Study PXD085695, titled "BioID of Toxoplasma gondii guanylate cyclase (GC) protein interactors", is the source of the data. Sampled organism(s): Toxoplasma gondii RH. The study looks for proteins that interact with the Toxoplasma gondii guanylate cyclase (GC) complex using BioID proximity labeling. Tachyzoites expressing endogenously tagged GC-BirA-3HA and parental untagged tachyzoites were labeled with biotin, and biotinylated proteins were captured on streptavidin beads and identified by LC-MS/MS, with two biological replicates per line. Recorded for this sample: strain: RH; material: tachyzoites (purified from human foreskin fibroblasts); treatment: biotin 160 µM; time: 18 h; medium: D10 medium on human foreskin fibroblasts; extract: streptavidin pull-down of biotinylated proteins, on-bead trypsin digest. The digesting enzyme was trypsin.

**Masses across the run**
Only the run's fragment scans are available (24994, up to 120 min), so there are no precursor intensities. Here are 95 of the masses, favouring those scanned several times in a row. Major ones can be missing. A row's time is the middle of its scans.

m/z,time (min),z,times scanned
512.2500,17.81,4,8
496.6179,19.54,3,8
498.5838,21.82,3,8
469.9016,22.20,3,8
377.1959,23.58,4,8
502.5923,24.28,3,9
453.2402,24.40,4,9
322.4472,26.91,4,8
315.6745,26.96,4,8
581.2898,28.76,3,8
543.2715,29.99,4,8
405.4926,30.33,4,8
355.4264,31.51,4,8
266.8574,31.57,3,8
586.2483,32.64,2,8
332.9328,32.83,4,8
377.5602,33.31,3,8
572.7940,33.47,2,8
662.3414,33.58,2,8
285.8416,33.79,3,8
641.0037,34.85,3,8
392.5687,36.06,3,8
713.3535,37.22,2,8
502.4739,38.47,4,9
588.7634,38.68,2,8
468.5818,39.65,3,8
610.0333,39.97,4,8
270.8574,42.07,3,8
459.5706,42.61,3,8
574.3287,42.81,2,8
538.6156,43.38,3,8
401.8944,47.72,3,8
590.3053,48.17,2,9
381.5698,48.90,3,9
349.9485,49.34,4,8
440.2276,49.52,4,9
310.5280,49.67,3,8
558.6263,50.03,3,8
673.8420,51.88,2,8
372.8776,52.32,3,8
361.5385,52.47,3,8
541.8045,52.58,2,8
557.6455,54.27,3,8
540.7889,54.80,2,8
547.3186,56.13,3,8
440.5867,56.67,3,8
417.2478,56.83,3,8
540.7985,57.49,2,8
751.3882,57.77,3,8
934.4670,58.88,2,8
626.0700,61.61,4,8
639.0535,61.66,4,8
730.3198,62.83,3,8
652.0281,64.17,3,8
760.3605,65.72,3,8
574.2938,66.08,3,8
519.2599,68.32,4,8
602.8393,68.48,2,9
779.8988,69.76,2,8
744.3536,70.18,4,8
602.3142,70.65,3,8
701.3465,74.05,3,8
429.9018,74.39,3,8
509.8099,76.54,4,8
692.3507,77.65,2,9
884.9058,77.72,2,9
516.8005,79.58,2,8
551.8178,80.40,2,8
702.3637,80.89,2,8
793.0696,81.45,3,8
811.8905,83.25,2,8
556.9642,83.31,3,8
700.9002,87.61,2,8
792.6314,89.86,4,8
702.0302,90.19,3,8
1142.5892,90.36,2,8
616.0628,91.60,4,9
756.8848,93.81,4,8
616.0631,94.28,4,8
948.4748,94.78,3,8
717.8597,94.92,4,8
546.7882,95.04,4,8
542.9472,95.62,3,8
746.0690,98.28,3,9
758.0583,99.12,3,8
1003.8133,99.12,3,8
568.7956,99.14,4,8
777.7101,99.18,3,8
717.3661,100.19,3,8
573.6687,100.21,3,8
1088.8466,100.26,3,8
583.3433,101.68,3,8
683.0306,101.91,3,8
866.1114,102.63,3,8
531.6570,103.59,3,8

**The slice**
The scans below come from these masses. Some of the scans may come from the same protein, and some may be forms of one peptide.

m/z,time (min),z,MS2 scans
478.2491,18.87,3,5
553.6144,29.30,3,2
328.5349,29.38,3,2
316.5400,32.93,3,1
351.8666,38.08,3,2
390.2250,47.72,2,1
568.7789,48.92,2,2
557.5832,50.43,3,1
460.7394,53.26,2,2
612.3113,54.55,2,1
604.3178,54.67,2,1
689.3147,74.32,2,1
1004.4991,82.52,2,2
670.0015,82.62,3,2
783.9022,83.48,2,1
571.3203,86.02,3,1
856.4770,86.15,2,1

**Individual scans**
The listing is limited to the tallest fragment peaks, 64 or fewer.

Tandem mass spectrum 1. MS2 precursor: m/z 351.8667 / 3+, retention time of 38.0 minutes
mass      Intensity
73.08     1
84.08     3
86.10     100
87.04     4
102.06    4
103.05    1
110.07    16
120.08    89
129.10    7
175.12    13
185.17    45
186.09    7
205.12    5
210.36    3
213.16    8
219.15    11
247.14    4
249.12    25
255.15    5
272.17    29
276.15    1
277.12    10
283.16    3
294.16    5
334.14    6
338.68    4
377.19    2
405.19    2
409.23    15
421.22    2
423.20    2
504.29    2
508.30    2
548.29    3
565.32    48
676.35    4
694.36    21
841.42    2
Peak identities:
ion	m/z
imm. L/I	86.10
imm. E	102.06
imm. H	110.07
imm. F	120.08
y1	175.12
a2	185.17
y3++	205.12
b2	213.16
internal VF-CO	219.15
internal VF	247.14
internal FE-CO	249.12
y2-NH3	255.15
y2	272.17
internal FE	277.12
y5++	283.16
internal GVH	294.16
internal FEG	334.14
y6-H2O++	338.68
y3	409.23
y7++	421.22
internal EGVH	423.20
y4	508.30
y5-NH3	548.29
y5	565.32
y6-H2O	676.35
y6	694.36
Match: LVFEGVHPR
Posterior probability: 99%
Protein: Putative TCP-1 chaperonin (BN1205_009820, B9PVE9)

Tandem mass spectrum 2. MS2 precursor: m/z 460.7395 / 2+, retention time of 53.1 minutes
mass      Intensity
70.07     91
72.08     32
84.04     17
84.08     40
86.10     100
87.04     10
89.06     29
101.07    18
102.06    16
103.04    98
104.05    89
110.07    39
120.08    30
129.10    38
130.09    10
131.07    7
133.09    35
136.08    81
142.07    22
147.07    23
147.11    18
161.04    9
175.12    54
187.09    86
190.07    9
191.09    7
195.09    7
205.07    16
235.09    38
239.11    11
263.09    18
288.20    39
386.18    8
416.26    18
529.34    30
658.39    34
Peak identities:
ion	m/z
imm. E-H2O	84.04
imm. L/I	86.10
imm. Q	101.07
imm. E	102.06
imm. M	104.05
y1	175.12
a2	235.09
b2	263.09
y3	416.26
y4	529.34
y5	658.39
Match: MMELLQR
Posterior probability: 95%
Protein: RAP domain-containing protein (BN1205_031130, B9QN87)

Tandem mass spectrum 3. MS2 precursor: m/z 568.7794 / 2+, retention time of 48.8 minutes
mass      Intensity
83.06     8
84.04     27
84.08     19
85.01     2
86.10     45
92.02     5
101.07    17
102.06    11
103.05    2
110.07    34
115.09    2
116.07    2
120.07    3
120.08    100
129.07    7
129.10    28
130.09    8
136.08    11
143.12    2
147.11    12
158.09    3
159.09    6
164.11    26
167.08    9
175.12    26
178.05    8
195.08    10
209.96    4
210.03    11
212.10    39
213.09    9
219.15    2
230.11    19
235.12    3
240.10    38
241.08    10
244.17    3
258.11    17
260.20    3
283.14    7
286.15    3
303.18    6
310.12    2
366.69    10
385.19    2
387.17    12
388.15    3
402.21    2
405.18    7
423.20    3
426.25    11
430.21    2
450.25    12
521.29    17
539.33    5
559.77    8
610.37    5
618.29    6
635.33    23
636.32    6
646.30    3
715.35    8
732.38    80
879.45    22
Peak identities:
ion	m/z
imm. E-H2O	84.04
a1	101.07
imm. E	102.06
imm. F	120.08
y1-NH3	158.09
y1	175.12
internal PN	212.10
a2	230.11
b2-H2O	240.10
b2-NH3	241.08
b2	258.11
internal PNA	283.14
y2-NH3	286.15
y2	303.18
y6++	366.69
b3-H2O	387.17
b3-NH3	388.15
b3	405.18
internal FPNA	430.21
y3	450.25
y4	521.29
p-H2O++	559.77
y5-NH3	618.29
y5	635.33
y6-NH3	715.35
y6	732.38
y7	879.45
Match: QEFPNAFQR
Posterior probability: 99%
Protein: Translation initiation factor eIF2B subunit gamma (BN1205_038040, A0A125YNU4)

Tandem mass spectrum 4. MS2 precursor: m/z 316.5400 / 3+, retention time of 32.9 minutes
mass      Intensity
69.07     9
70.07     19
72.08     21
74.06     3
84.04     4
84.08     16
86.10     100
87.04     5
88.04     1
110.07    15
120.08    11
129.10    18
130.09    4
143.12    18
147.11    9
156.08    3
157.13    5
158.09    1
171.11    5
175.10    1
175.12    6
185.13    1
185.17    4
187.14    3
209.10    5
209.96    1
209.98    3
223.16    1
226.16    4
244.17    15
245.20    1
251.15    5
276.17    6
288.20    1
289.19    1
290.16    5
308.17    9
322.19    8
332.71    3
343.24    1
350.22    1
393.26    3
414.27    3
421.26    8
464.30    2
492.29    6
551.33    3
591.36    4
Peak identities:
ion	m/z
imm. P	70.07
imm. V	72.08
y1++	74.06
imm. K-NH3	84.08
imm. L/I	86.10
imm. H	110.07
y1-H2O	129.10
y1-NH3	130.09
internal AV-CO	143.12
y1	147.11
a2	157.13
internal AV	171.11
b2	185.13
internal HA	209.10
internal LH-CO	223.16
y2-H2O	226.16
y2	244.17
internal LH	251.15
y5++	276.17
internal HAV	308.17
internal LHA	322.19
y6++	332.71
y3	343.24
internal VLH	350.22
y4	414.27
internal AVLH	421.26
y5	551.33
Match: IAVLHAVPK
Posterior probability: 99%
Protein: HEAT repeat containing protein (BN1205_100800, A0A0F7V5I0)

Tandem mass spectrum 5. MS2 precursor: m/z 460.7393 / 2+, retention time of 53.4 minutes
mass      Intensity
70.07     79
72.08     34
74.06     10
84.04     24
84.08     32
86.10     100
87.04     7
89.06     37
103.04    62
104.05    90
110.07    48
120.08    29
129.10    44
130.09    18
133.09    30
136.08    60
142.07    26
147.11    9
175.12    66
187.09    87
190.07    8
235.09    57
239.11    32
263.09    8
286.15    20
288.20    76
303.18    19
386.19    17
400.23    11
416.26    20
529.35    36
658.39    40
Same precursor as scan 2 and at about the same time. Recurring here: that scan's b2, y1, y3, y4 and y5.
Peak identities:
ion	m/z
imm. E-H2O	84.04
imm. L/I	86.10
imm. M	104.05
y1	175.12
a2	235.09
b2	263.09
y2-NH3	286.15
y2	303.18
y3	416.26
y4	529.35
y5	658.39
Match: MMELLQR
Posterior probability: 99%
Protein: RAP domain-containing protein (BN1205_031130, B9QN87)

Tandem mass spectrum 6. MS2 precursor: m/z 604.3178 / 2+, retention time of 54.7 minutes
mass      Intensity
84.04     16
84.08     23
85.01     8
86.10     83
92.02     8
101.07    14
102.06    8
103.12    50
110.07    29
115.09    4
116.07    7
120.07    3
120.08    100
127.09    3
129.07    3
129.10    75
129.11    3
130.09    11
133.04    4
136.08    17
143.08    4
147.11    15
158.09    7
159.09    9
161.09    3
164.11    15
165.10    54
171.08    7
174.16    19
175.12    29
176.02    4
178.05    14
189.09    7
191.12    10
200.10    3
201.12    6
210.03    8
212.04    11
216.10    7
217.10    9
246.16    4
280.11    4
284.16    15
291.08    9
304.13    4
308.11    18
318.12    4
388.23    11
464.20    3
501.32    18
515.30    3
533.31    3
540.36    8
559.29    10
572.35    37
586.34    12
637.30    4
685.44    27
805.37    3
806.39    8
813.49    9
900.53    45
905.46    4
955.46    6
Peak identities:
ion	m/z
imm. Q-NH3	84.04
imm. L/I	86.10
imm. Q	101.07
internal AA-CO	115.09
imm. F	120.08
imm. R	129.11
imm. C(cam)	133.04
internal AA	143.08
y1-NH3	158.09
y1	175.12
internal SQ	216.10
y2	246.16
a2	280.11
b2	308.11
y4	388.23
y5	501.32
y6	572.35
y7	685.44
y8	813.49
y9	900.53
Match: FC[+57.0215]SQLALAAAR
Posterior probability: 99%
Protein: HEAT repeat containing protein (BN1205_100800, A0A0F7V5I0)

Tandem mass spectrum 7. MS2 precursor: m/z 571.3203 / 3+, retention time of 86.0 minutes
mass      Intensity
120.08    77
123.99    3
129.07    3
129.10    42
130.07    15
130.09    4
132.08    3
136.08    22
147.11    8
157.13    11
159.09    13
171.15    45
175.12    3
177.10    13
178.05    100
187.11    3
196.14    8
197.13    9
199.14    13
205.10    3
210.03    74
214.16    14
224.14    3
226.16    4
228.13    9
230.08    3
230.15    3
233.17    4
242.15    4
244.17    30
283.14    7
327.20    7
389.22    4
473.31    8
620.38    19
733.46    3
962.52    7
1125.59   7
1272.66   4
Peak identities:
ion	m/z
imm. F	120.08
y1-H2O	129.10
y1-NH3	130.09
imm. Y	136.08
y1	147.11
a2	171.15
b2	199.14
internal QL-CO	214.16
y2-H2O	226.16
internal VQ	228.13
internal DN	230.08
internal TK	230.15
internal QL	242.15
y2	244.17
b3	327.20
internal QLF	389.22
y4	473.31
y5	620.38
y6	733.46
y8	962.52
y9	1125.59
y10	1272.66
Match: VVQLFYDNIFTKPK
Posterior probability: 99%
Protein: Phosphate carrier protein, putative (BN1205_029620, B9PRN1)

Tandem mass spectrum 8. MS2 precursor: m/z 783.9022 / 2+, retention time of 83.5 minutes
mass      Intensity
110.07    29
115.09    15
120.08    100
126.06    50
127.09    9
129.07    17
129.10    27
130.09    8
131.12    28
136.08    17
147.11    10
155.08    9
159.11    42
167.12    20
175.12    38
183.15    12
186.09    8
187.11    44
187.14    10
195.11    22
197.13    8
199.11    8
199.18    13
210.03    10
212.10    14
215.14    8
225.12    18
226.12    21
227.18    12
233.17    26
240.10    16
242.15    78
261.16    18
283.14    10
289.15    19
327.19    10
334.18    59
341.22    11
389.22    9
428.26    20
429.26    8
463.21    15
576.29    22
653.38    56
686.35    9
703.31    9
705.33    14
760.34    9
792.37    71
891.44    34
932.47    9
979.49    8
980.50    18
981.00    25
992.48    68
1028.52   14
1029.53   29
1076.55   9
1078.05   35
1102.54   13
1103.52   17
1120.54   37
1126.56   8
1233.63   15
Peak identities:
ion	m/z
imm. F	120.08
a2	159.11
y1	175.12
b2	187.11
internal FL-CO	233.17
internal LQ	242.15
internal FL	261.16
b3	334.18
internal FLQ	389.22
y3	463.21
y4	576.29
y5	705.33
y6	792.37
y7	891.44
y8	992.48
y9-H2O	1102.54
y9-NH3	1103.52
y9	1120.54
y10	1233.63
Match: SVFLQTVSELC[+57.0215]QR
Posterior probability: 99%
Protein: RAP domain-containing protein (BN1205_031130, B9QN87)

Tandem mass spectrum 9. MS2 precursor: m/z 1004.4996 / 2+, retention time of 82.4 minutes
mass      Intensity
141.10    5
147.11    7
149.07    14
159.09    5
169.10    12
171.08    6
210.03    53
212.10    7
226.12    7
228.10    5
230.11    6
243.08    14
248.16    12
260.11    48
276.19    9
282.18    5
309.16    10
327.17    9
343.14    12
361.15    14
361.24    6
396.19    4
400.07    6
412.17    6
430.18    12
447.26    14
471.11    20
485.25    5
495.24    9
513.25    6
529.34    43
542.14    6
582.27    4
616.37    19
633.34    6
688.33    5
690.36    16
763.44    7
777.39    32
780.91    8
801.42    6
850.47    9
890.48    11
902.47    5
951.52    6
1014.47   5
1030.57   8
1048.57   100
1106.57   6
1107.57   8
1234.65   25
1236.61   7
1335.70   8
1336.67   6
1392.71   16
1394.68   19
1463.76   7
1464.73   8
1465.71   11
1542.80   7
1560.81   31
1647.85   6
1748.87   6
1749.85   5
Peak identities:
ion	m/z
internal PA-CO	141.10
y1	147.11
imm. W	159.09
internal PA	169.10
internal QT-H2O	212.10
internal PAG	226.12
internal QT	230.11
b2-NH3	243.08
y2	248.16
b2	260.11
internal PAL	282.18
b3-H2O	343.14
b3	361.15
y3	361.24
b4-H2O	430.18
internal PAGTW	513.25
y5	529.34
y6	616.37
y7	763.44
y15++	780.91
y8	850.47
y9	951.52
y10-H2O	1030.57
y10	1048.57
y11	1234.65
y12	1335.70
y13	1392.71
y14	1463.76
y15-H2O	1542.80
y15	1560.81
y16	1647.85
y17	1748.87
Match: MQTSPAGTWPTSFSPALTK
Posterior probability: 99%
Protein: Phosphate carrier protein, putative (BN1205_029620, B9PRN1)

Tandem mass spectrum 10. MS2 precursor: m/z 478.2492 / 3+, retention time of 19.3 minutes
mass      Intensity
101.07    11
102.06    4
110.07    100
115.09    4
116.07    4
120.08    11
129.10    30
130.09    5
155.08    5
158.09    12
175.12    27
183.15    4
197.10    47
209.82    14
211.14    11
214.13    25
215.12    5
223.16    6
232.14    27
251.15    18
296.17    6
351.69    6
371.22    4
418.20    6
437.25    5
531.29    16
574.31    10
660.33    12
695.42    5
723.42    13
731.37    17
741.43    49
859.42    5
Peak identities:
ion	m/z
imm. Q	101.07
imm. E	102.06
imm. H	110.07
y1-NH3	158.09
y1	175.12
a2	223.16
b2	251.15
b6++	351.69
b4	437.25
y4	531.29
b5	574.31
y5	660.33
y6	731.37
y7	859.42
Match: HLSVHQAEQVER
Posterior probability: 99%
Protein: Chromatin remodelling complex protein SNF2L,putative (BN1205_021220, B9Q487)

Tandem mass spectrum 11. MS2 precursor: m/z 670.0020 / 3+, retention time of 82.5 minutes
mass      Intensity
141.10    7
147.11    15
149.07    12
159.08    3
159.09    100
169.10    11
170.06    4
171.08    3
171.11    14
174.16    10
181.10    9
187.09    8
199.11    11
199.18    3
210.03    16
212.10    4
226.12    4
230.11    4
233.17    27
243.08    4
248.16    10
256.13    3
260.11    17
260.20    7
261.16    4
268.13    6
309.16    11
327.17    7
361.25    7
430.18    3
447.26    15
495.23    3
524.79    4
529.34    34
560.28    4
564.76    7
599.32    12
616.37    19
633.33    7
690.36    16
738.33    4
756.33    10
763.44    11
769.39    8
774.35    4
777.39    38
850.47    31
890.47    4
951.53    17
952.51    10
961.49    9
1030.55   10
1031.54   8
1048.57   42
The same neutral mass as scan 9, in a different charge state and at about the same time. The peaks in common include scan 9's y1, y2, y3, y5, y6, y7, y8 and y10.
Peak identities:
ion	m/z
internal PA-CO	141.10
y1	147.11
internal GT	159.08
imm. W	159.09
internal PA	169.10
internal PT-CO	171.11
internal PT-H2O	181.10
internal PT	199.11
internal QT-H2O	212.10
internal PAG	226.12
internal QT	230.11
b2-NH3	243.08
y2	248.16
internal SPA	256.13
b2	260.11
internal PAGT	327.17
y3	361.25
b4-H2O	430.18
y10++	524.79
y5	529.34
y6	616.37
b8-H2O	756.33
y7	763.44
b8	774.35
y8	850.47
y10-H2O	1030.55
y10-NH3	1031.54
y10	1048.57
Match: MQTSPAGTWPTSFSPALTK
Posterior probability: 99%
Protein: Phosphate carrier protein, putative (BN1205_029620, B9PRN1)

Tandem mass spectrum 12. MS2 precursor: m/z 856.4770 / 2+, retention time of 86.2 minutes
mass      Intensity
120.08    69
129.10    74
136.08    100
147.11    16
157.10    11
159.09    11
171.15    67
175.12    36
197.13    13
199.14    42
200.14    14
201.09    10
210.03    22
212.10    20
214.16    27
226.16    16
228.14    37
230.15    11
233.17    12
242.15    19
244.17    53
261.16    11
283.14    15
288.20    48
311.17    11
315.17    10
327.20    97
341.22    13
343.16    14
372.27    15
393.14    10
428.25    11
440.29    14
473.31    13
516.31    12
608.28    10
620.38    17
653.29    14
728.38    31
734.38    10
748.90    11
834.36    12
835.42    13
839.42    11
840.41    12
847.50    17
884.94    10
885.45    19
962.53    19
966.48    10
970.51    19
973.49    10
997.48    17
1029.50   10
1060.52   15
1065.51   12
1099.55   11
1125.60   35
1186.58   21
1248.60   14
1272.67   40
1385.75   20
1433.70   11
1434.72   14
The same neutral mass as scan 7, in a different charge state and at about the same time. Shared peaks include that scan's b3, y1, y2, y4, y5, y8, y9 and y10.
Peak identities:
ion	m/z
imm. F	120.08
y1-H2O	129.10
imm. Y	136.08
y1	147.11
a2	171.15
b2	199.14
internal VQ-CO	200.14
internal QL-CO	214.16
y2-H2O	226.16
internal VQ	228.14
internal TK	230.15
internal LF-CO	233.17
internal QL	242.15
y2	244.17
internal LF	261.16
b3	327.20
internal VQL	341.22
internal DNI	343.16
y3	372.27
internal YDN	393.14
b4	440.29
y4	473.31
y5	620.38
y12-NH3++	748.90
y7	847.50
y8	962.53
y9	1125.60
y10	1272.67
y11	1385.75
Match: VVQLFYDNIFTKPK
Posterior probability: 99%
Protein: Phosphate carrier protein, putative (BN1205_029620, B9PRN1)

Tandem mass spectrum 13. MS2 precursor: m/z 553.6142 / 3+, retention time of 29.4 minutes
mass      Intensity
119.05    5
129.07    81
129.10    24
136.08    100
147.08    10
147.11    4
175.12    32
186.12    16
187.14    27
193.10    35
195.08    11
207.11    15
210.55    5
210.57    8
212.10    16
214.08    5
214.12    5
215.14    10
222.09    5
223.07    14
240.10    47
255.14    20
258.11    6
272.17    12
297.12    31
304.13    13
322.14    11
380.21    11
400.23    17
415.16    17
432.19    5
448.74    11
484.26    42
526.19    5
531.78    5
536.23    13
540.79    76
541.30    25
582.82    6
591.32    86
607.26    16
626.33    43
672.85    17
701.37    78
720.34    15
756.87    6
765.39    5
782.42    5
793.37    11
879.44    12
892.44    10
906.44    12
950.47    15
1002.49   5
Peak identities:
ion	m/z
imm. Y	136.08
y1	175.12
internal TL-CO	187.14
internal TL	215.14
b2-H2O	240.10
y2-NH3	255.14
b2	258.11
y2	272.17
b3-H2O	297.12
internal GYT-H2O	304.13
internal GYT	322.14
y3	400.23
y7++	448.74
y8++	484.26
y9++	540.79
y10-NH3++	582.82
y10++	591.32
y5	626.33
y11++	672.85
y12++	701.37
y13-NH3++	756.87
y13++	765.39
y6	782.42
y7-NH3	879.44
y8-NH3	950.47
Match: EQGYTLANRPEQPR
Posterior probability: 99%
Protein: Translation initiation factor eIF2B subunit gamma (BN1205_038040, A0A125YNU4)

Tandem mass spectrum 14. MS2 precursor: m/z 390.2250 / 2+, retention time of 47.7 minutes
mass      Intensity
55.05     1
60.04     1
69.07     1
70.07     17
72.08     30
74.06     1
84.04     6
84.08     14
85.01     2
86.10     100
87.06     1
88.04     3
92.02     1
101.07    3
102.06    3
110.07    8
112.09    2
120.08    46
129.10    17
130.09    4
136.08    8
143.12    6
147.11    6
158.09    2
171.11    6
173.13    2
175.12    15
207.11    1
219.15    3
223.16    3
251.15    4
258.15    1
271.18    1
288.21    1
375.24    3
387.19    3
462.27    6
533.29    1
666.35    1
Peak identities:
ion	m/z
imm. S	60.04
imm. L/I	86.10
imm. R-NH3	112.09
imm. F	120.08
a2	143.12
y1-NH3	158.09
b2	171.11
y1	175.12
y2-NH3	271.18
y2	288.21
y3	375.24
y4	462.27
y6	666.35
Match: LGFSSLR
Posterior probability: 99%
Protein: RAP domain-containing protein (BN1205_031130, B9QN87)

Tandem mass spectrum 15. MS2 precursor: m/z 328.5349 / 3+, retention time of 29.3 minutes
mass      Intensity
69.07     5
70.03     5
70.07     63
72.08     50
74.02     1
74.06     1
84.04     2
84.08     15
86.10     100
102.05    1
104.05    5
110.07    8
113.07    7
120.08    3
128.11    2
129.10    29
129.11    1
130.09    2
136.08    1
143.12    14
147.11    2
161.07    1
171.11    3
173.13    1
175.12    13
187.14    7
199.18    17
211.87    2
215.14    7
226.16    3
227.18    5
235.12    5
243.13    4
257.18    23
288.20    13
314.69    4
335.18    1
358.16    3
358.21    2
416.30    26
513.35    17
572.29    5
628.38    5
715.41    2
Peak identities:
ion	m/z
imm. P	70.07
imm. E-H2O	84.04
imm. K-NH3	84.08
imm. L/I	86.10
imm. E	102.05
imm. R	129.11
y1	175.12
a2	199.18
internal LE-CO	215.14
internal PK	226.16
b2	227.18
internal LE	243.13
y4++	257.18
y2	288.20
y5++	314.69
internal LED	358.16
y3	416.30
y4	513.35
y5	628.38
Match: ILEDPKLR
Posterior probability: 99%
Protein: Translation initiation factor eIF2B subunit gamma (BN1205_038040, A0A125YNU4)

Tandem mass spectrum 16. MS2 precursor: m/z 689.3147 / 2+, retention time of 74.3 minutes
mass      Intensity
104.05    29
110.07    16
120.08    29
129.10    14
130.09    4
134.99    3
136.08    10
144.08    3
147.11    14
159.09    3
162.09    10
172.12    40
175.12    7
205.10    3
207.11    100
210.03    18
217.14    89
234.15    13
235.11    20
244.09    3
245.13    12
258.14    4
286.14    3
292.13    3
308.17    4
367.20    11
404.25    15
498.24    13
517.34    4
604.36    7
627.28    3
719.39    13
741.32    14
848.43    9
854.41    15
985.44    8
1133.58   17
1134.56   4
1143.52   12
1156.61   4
Peak identities:
ion	m/z
imm. M	104.05
imm. F	120.08
y1-H2O	129.10
y1-NH3	130.09
imm. Y	136.08
y1	147.11
internal FG	205.10
a2	207.11
b2	235.11
internal NE	244.09
b3	292.13
y3	367.20
y4	498.24
y5	627.28
y6	741.32
y7	854.41
y8	985.44
y10	1143.52
Match: SFGTMINEMGYK
Posterior probability: 99%
Protein: Phosphate carrier protein, putative (BN1205_029620, B9PRN1)
Probable second peptide in the scan: MLNGLEDSIGLSK, charge 2, m/z 688.86; its peaks: y2 234.15, b2 245.13, y4 404.25, y5 517.34, y6 604.36, y7 719.39, y8 848.43

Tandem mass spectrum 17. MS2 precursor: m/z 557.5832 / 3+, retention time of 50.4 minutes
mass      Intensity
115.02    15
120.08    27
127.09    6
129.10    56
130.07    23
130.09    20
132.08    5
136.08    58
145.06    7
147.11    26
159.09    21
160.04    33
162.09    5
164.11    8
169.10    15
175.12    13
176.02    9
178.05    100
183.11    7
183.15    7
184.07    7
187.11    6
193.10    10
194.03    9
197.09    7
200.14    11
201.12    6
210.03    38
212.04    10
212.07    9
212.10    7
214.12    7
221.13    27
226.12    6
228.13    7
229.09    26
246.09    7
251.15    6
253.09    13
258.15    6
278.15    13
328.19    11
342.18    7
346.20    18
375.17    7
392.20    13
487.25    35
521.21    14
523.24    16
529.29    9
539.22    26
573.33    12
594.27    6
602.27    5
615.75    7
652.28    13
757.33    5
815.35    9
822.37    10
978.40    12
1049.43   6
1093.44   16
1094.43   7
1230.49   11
Peak identities:
ion	m/z
y1-H2O	129.10
y1-NH3	130.09
imm. Y	136.08
y1	147.11
b2-NH3	197.09
b2	214.12
y2	278.15
internal NNI	342.18
y3-NH3	375.17
y3	392.20
y4	523.24
y9++	615.75
y5	652.28
y6	815.35
y7	978.40
y8	1093.44
y9	1230.49
Match: VNNIHDYYEMNMK
Posterior probability: 99%
Protein: Translation initiation factor eIF2B subunit gamma (BN1205_038040, A0A125YNU4)

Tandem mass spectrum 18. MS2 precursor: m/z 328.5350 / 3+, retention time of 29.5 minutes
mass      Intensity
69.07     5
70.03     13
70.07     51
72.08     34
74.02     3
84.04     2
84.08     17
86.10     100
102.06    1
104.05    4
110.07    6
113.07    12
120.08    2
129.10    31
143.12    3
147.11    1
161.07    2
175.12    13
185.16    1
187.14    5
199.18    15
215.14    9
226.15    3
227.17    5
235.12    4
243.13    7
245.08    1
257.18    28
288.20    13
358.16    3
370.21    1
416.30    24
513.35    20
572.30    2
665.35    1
The same precursor as scan 15 and at about the same time. The peaks in common include scan 15's b2, y1, y2, y3, y4 and y4++.
Peak identities:
ion	m/z
imm. P	70.07
imm. E-H2O	84.04
imm. K-NH3	84.08
imm. L/I	86.10
imm. E	102.06
y1	175.12
a2	199.18
internal LE-CO	215.14
internal PK	226.15
b2	227.17
internal LE	243.13
internal ED	245.08
y4++	257.18
y2	288.20
internal LED	358.16
y6-H2O++	370.21
y3	416.30
y4	513.35
Match: ILEDPKLR
Posterior probability: 99%
Protein: Translation initiation factor eIF2B subunit gamma (BN1205_038040, A0A125YNU4)

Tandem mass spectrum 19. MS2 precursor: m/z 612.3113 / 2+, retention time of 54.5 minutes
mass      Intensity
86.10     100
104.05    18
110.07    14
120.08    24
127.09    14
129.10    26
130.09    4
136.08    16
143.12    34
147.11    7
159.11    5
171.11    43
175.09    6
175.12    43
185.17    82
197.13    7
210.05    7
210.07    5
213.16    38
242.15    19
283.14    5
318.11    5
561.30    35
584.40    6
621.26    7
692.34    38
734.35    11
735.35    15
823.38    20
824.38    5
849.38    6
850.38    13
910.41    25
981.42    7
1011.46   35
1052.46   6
Peak identities:
ion	m/z
imm. L/I	86.10
imm. M	104.05
y1	175.12
a2	185.17
b2	213.16
y5	561.30
y6	692.34
y7	823.38
y8	910.41
y9	1011.46
Match: VLTSMMGTVER
Posterior probability: 99%
Protein: RAP domain-containing protein (BN1205_031130, B9QN87)
Probable second peptide in the scan: VAAMDIEEGMR, charge 2, m/z 611.29; its peaks: b2 171.11, b3 242.15, y5 621.26, y6 734.35, y7 849.38

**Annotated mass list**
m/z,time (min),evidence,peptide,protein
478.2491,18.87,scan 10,HLSVHQAEQVER,"Chromatin remodelling complex protein SNF2L,putative (B9Q487)"
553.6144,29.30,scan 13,EQGYTLANRPEQPR,Translation initiation factor eIF2B subunit gamma (A0A125YNU4)
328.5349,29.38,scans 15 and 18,ILEDPKLR,Translation initiation factor eIF2B subunit gamma (A0A125YNU4)
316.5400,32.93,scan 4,IAVLHAVPK,HEAT repeat containing protein (A0A0F7V5I0)
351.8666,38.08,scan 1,LVFEGVHPR,Putative TCP-1 chaperonin (B9PVE9)
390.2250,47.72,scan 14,LGFSSLR,RAP domain-containing protein (B9QN87)
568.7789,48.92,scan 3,QEFPNAFQR,Translation initiation factor eIF2B subunit gamma (A0A125YNU4)
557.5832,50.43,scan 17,VNNIHDYYEMNMK,Translation initiation factor eIF2B subunit gamma (A0A125YNU4)
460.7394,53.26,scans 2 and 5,MMELLQR,RAP domain-containing protein (B9QN87)
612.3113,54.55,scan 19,VLTSMMGTVER,RAP domain-containing protein (B9QN87)
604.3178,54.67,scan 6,FC[+57.0215]SQLALAAAR,HEAT repeat containing protein (A0A0F7V5I0)
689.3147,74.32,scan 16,SFGTMINEMGYK,"Phosphate carrier protein, putative (B9PRN1)"
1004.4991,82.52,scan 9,MQTSPAGTWPTSFSPALTK,"Phosphate carrier protein, putative (B9PRN1)"
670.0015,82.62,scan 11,MQTSPAGTWPTSFSPALTK,"Phosphate carrier protein, putative (B9PRN1)"
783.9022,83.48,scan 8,SVFLQTVSELC[+57.0215]QR,RAP domain-containing protein (B9QN87)
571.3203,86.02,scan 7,VVQLFYDNIFTKPK,"Phosphate carrier protein, putative (B9PRN1)"
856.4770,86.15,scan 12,VVQLFYDNIFTKPK,"Phosphate carrier protein, putative (B9PRN1)"

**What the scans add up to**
- Scans 2, 5, 8, 14 and 19: 4 peptides of RAP domain-containing protein (BN1205_031130, B9QN87). These scans cover residues 350-356, 669-681, 719-725 and 807-817 of its 1108 residues.
- Scans 3, 13, 15, 17 and 18: 4 peptides of Translation initiation factor eIF2B subunit gamma (BN1205_038040, A0A125YNU4). These scans cover residues 100-108, 287-294, 354-367 and 387-399 of its 525 residues.
- Scans 4 and 6: 2 peptides of HEAT repeat containing protein (BN1205_100800, A0A0F7V5I0). These scans cover residues 681-689 and 762-772 of its 773 residues.
- Scans 7, 9, 11, 12 and 16: 3 peptides of Phosphate carrier protein, putative (BN1205_029620, B9PRN1). These scans cover residues 311-329, 365-378 and 424-435 of its 479 residues.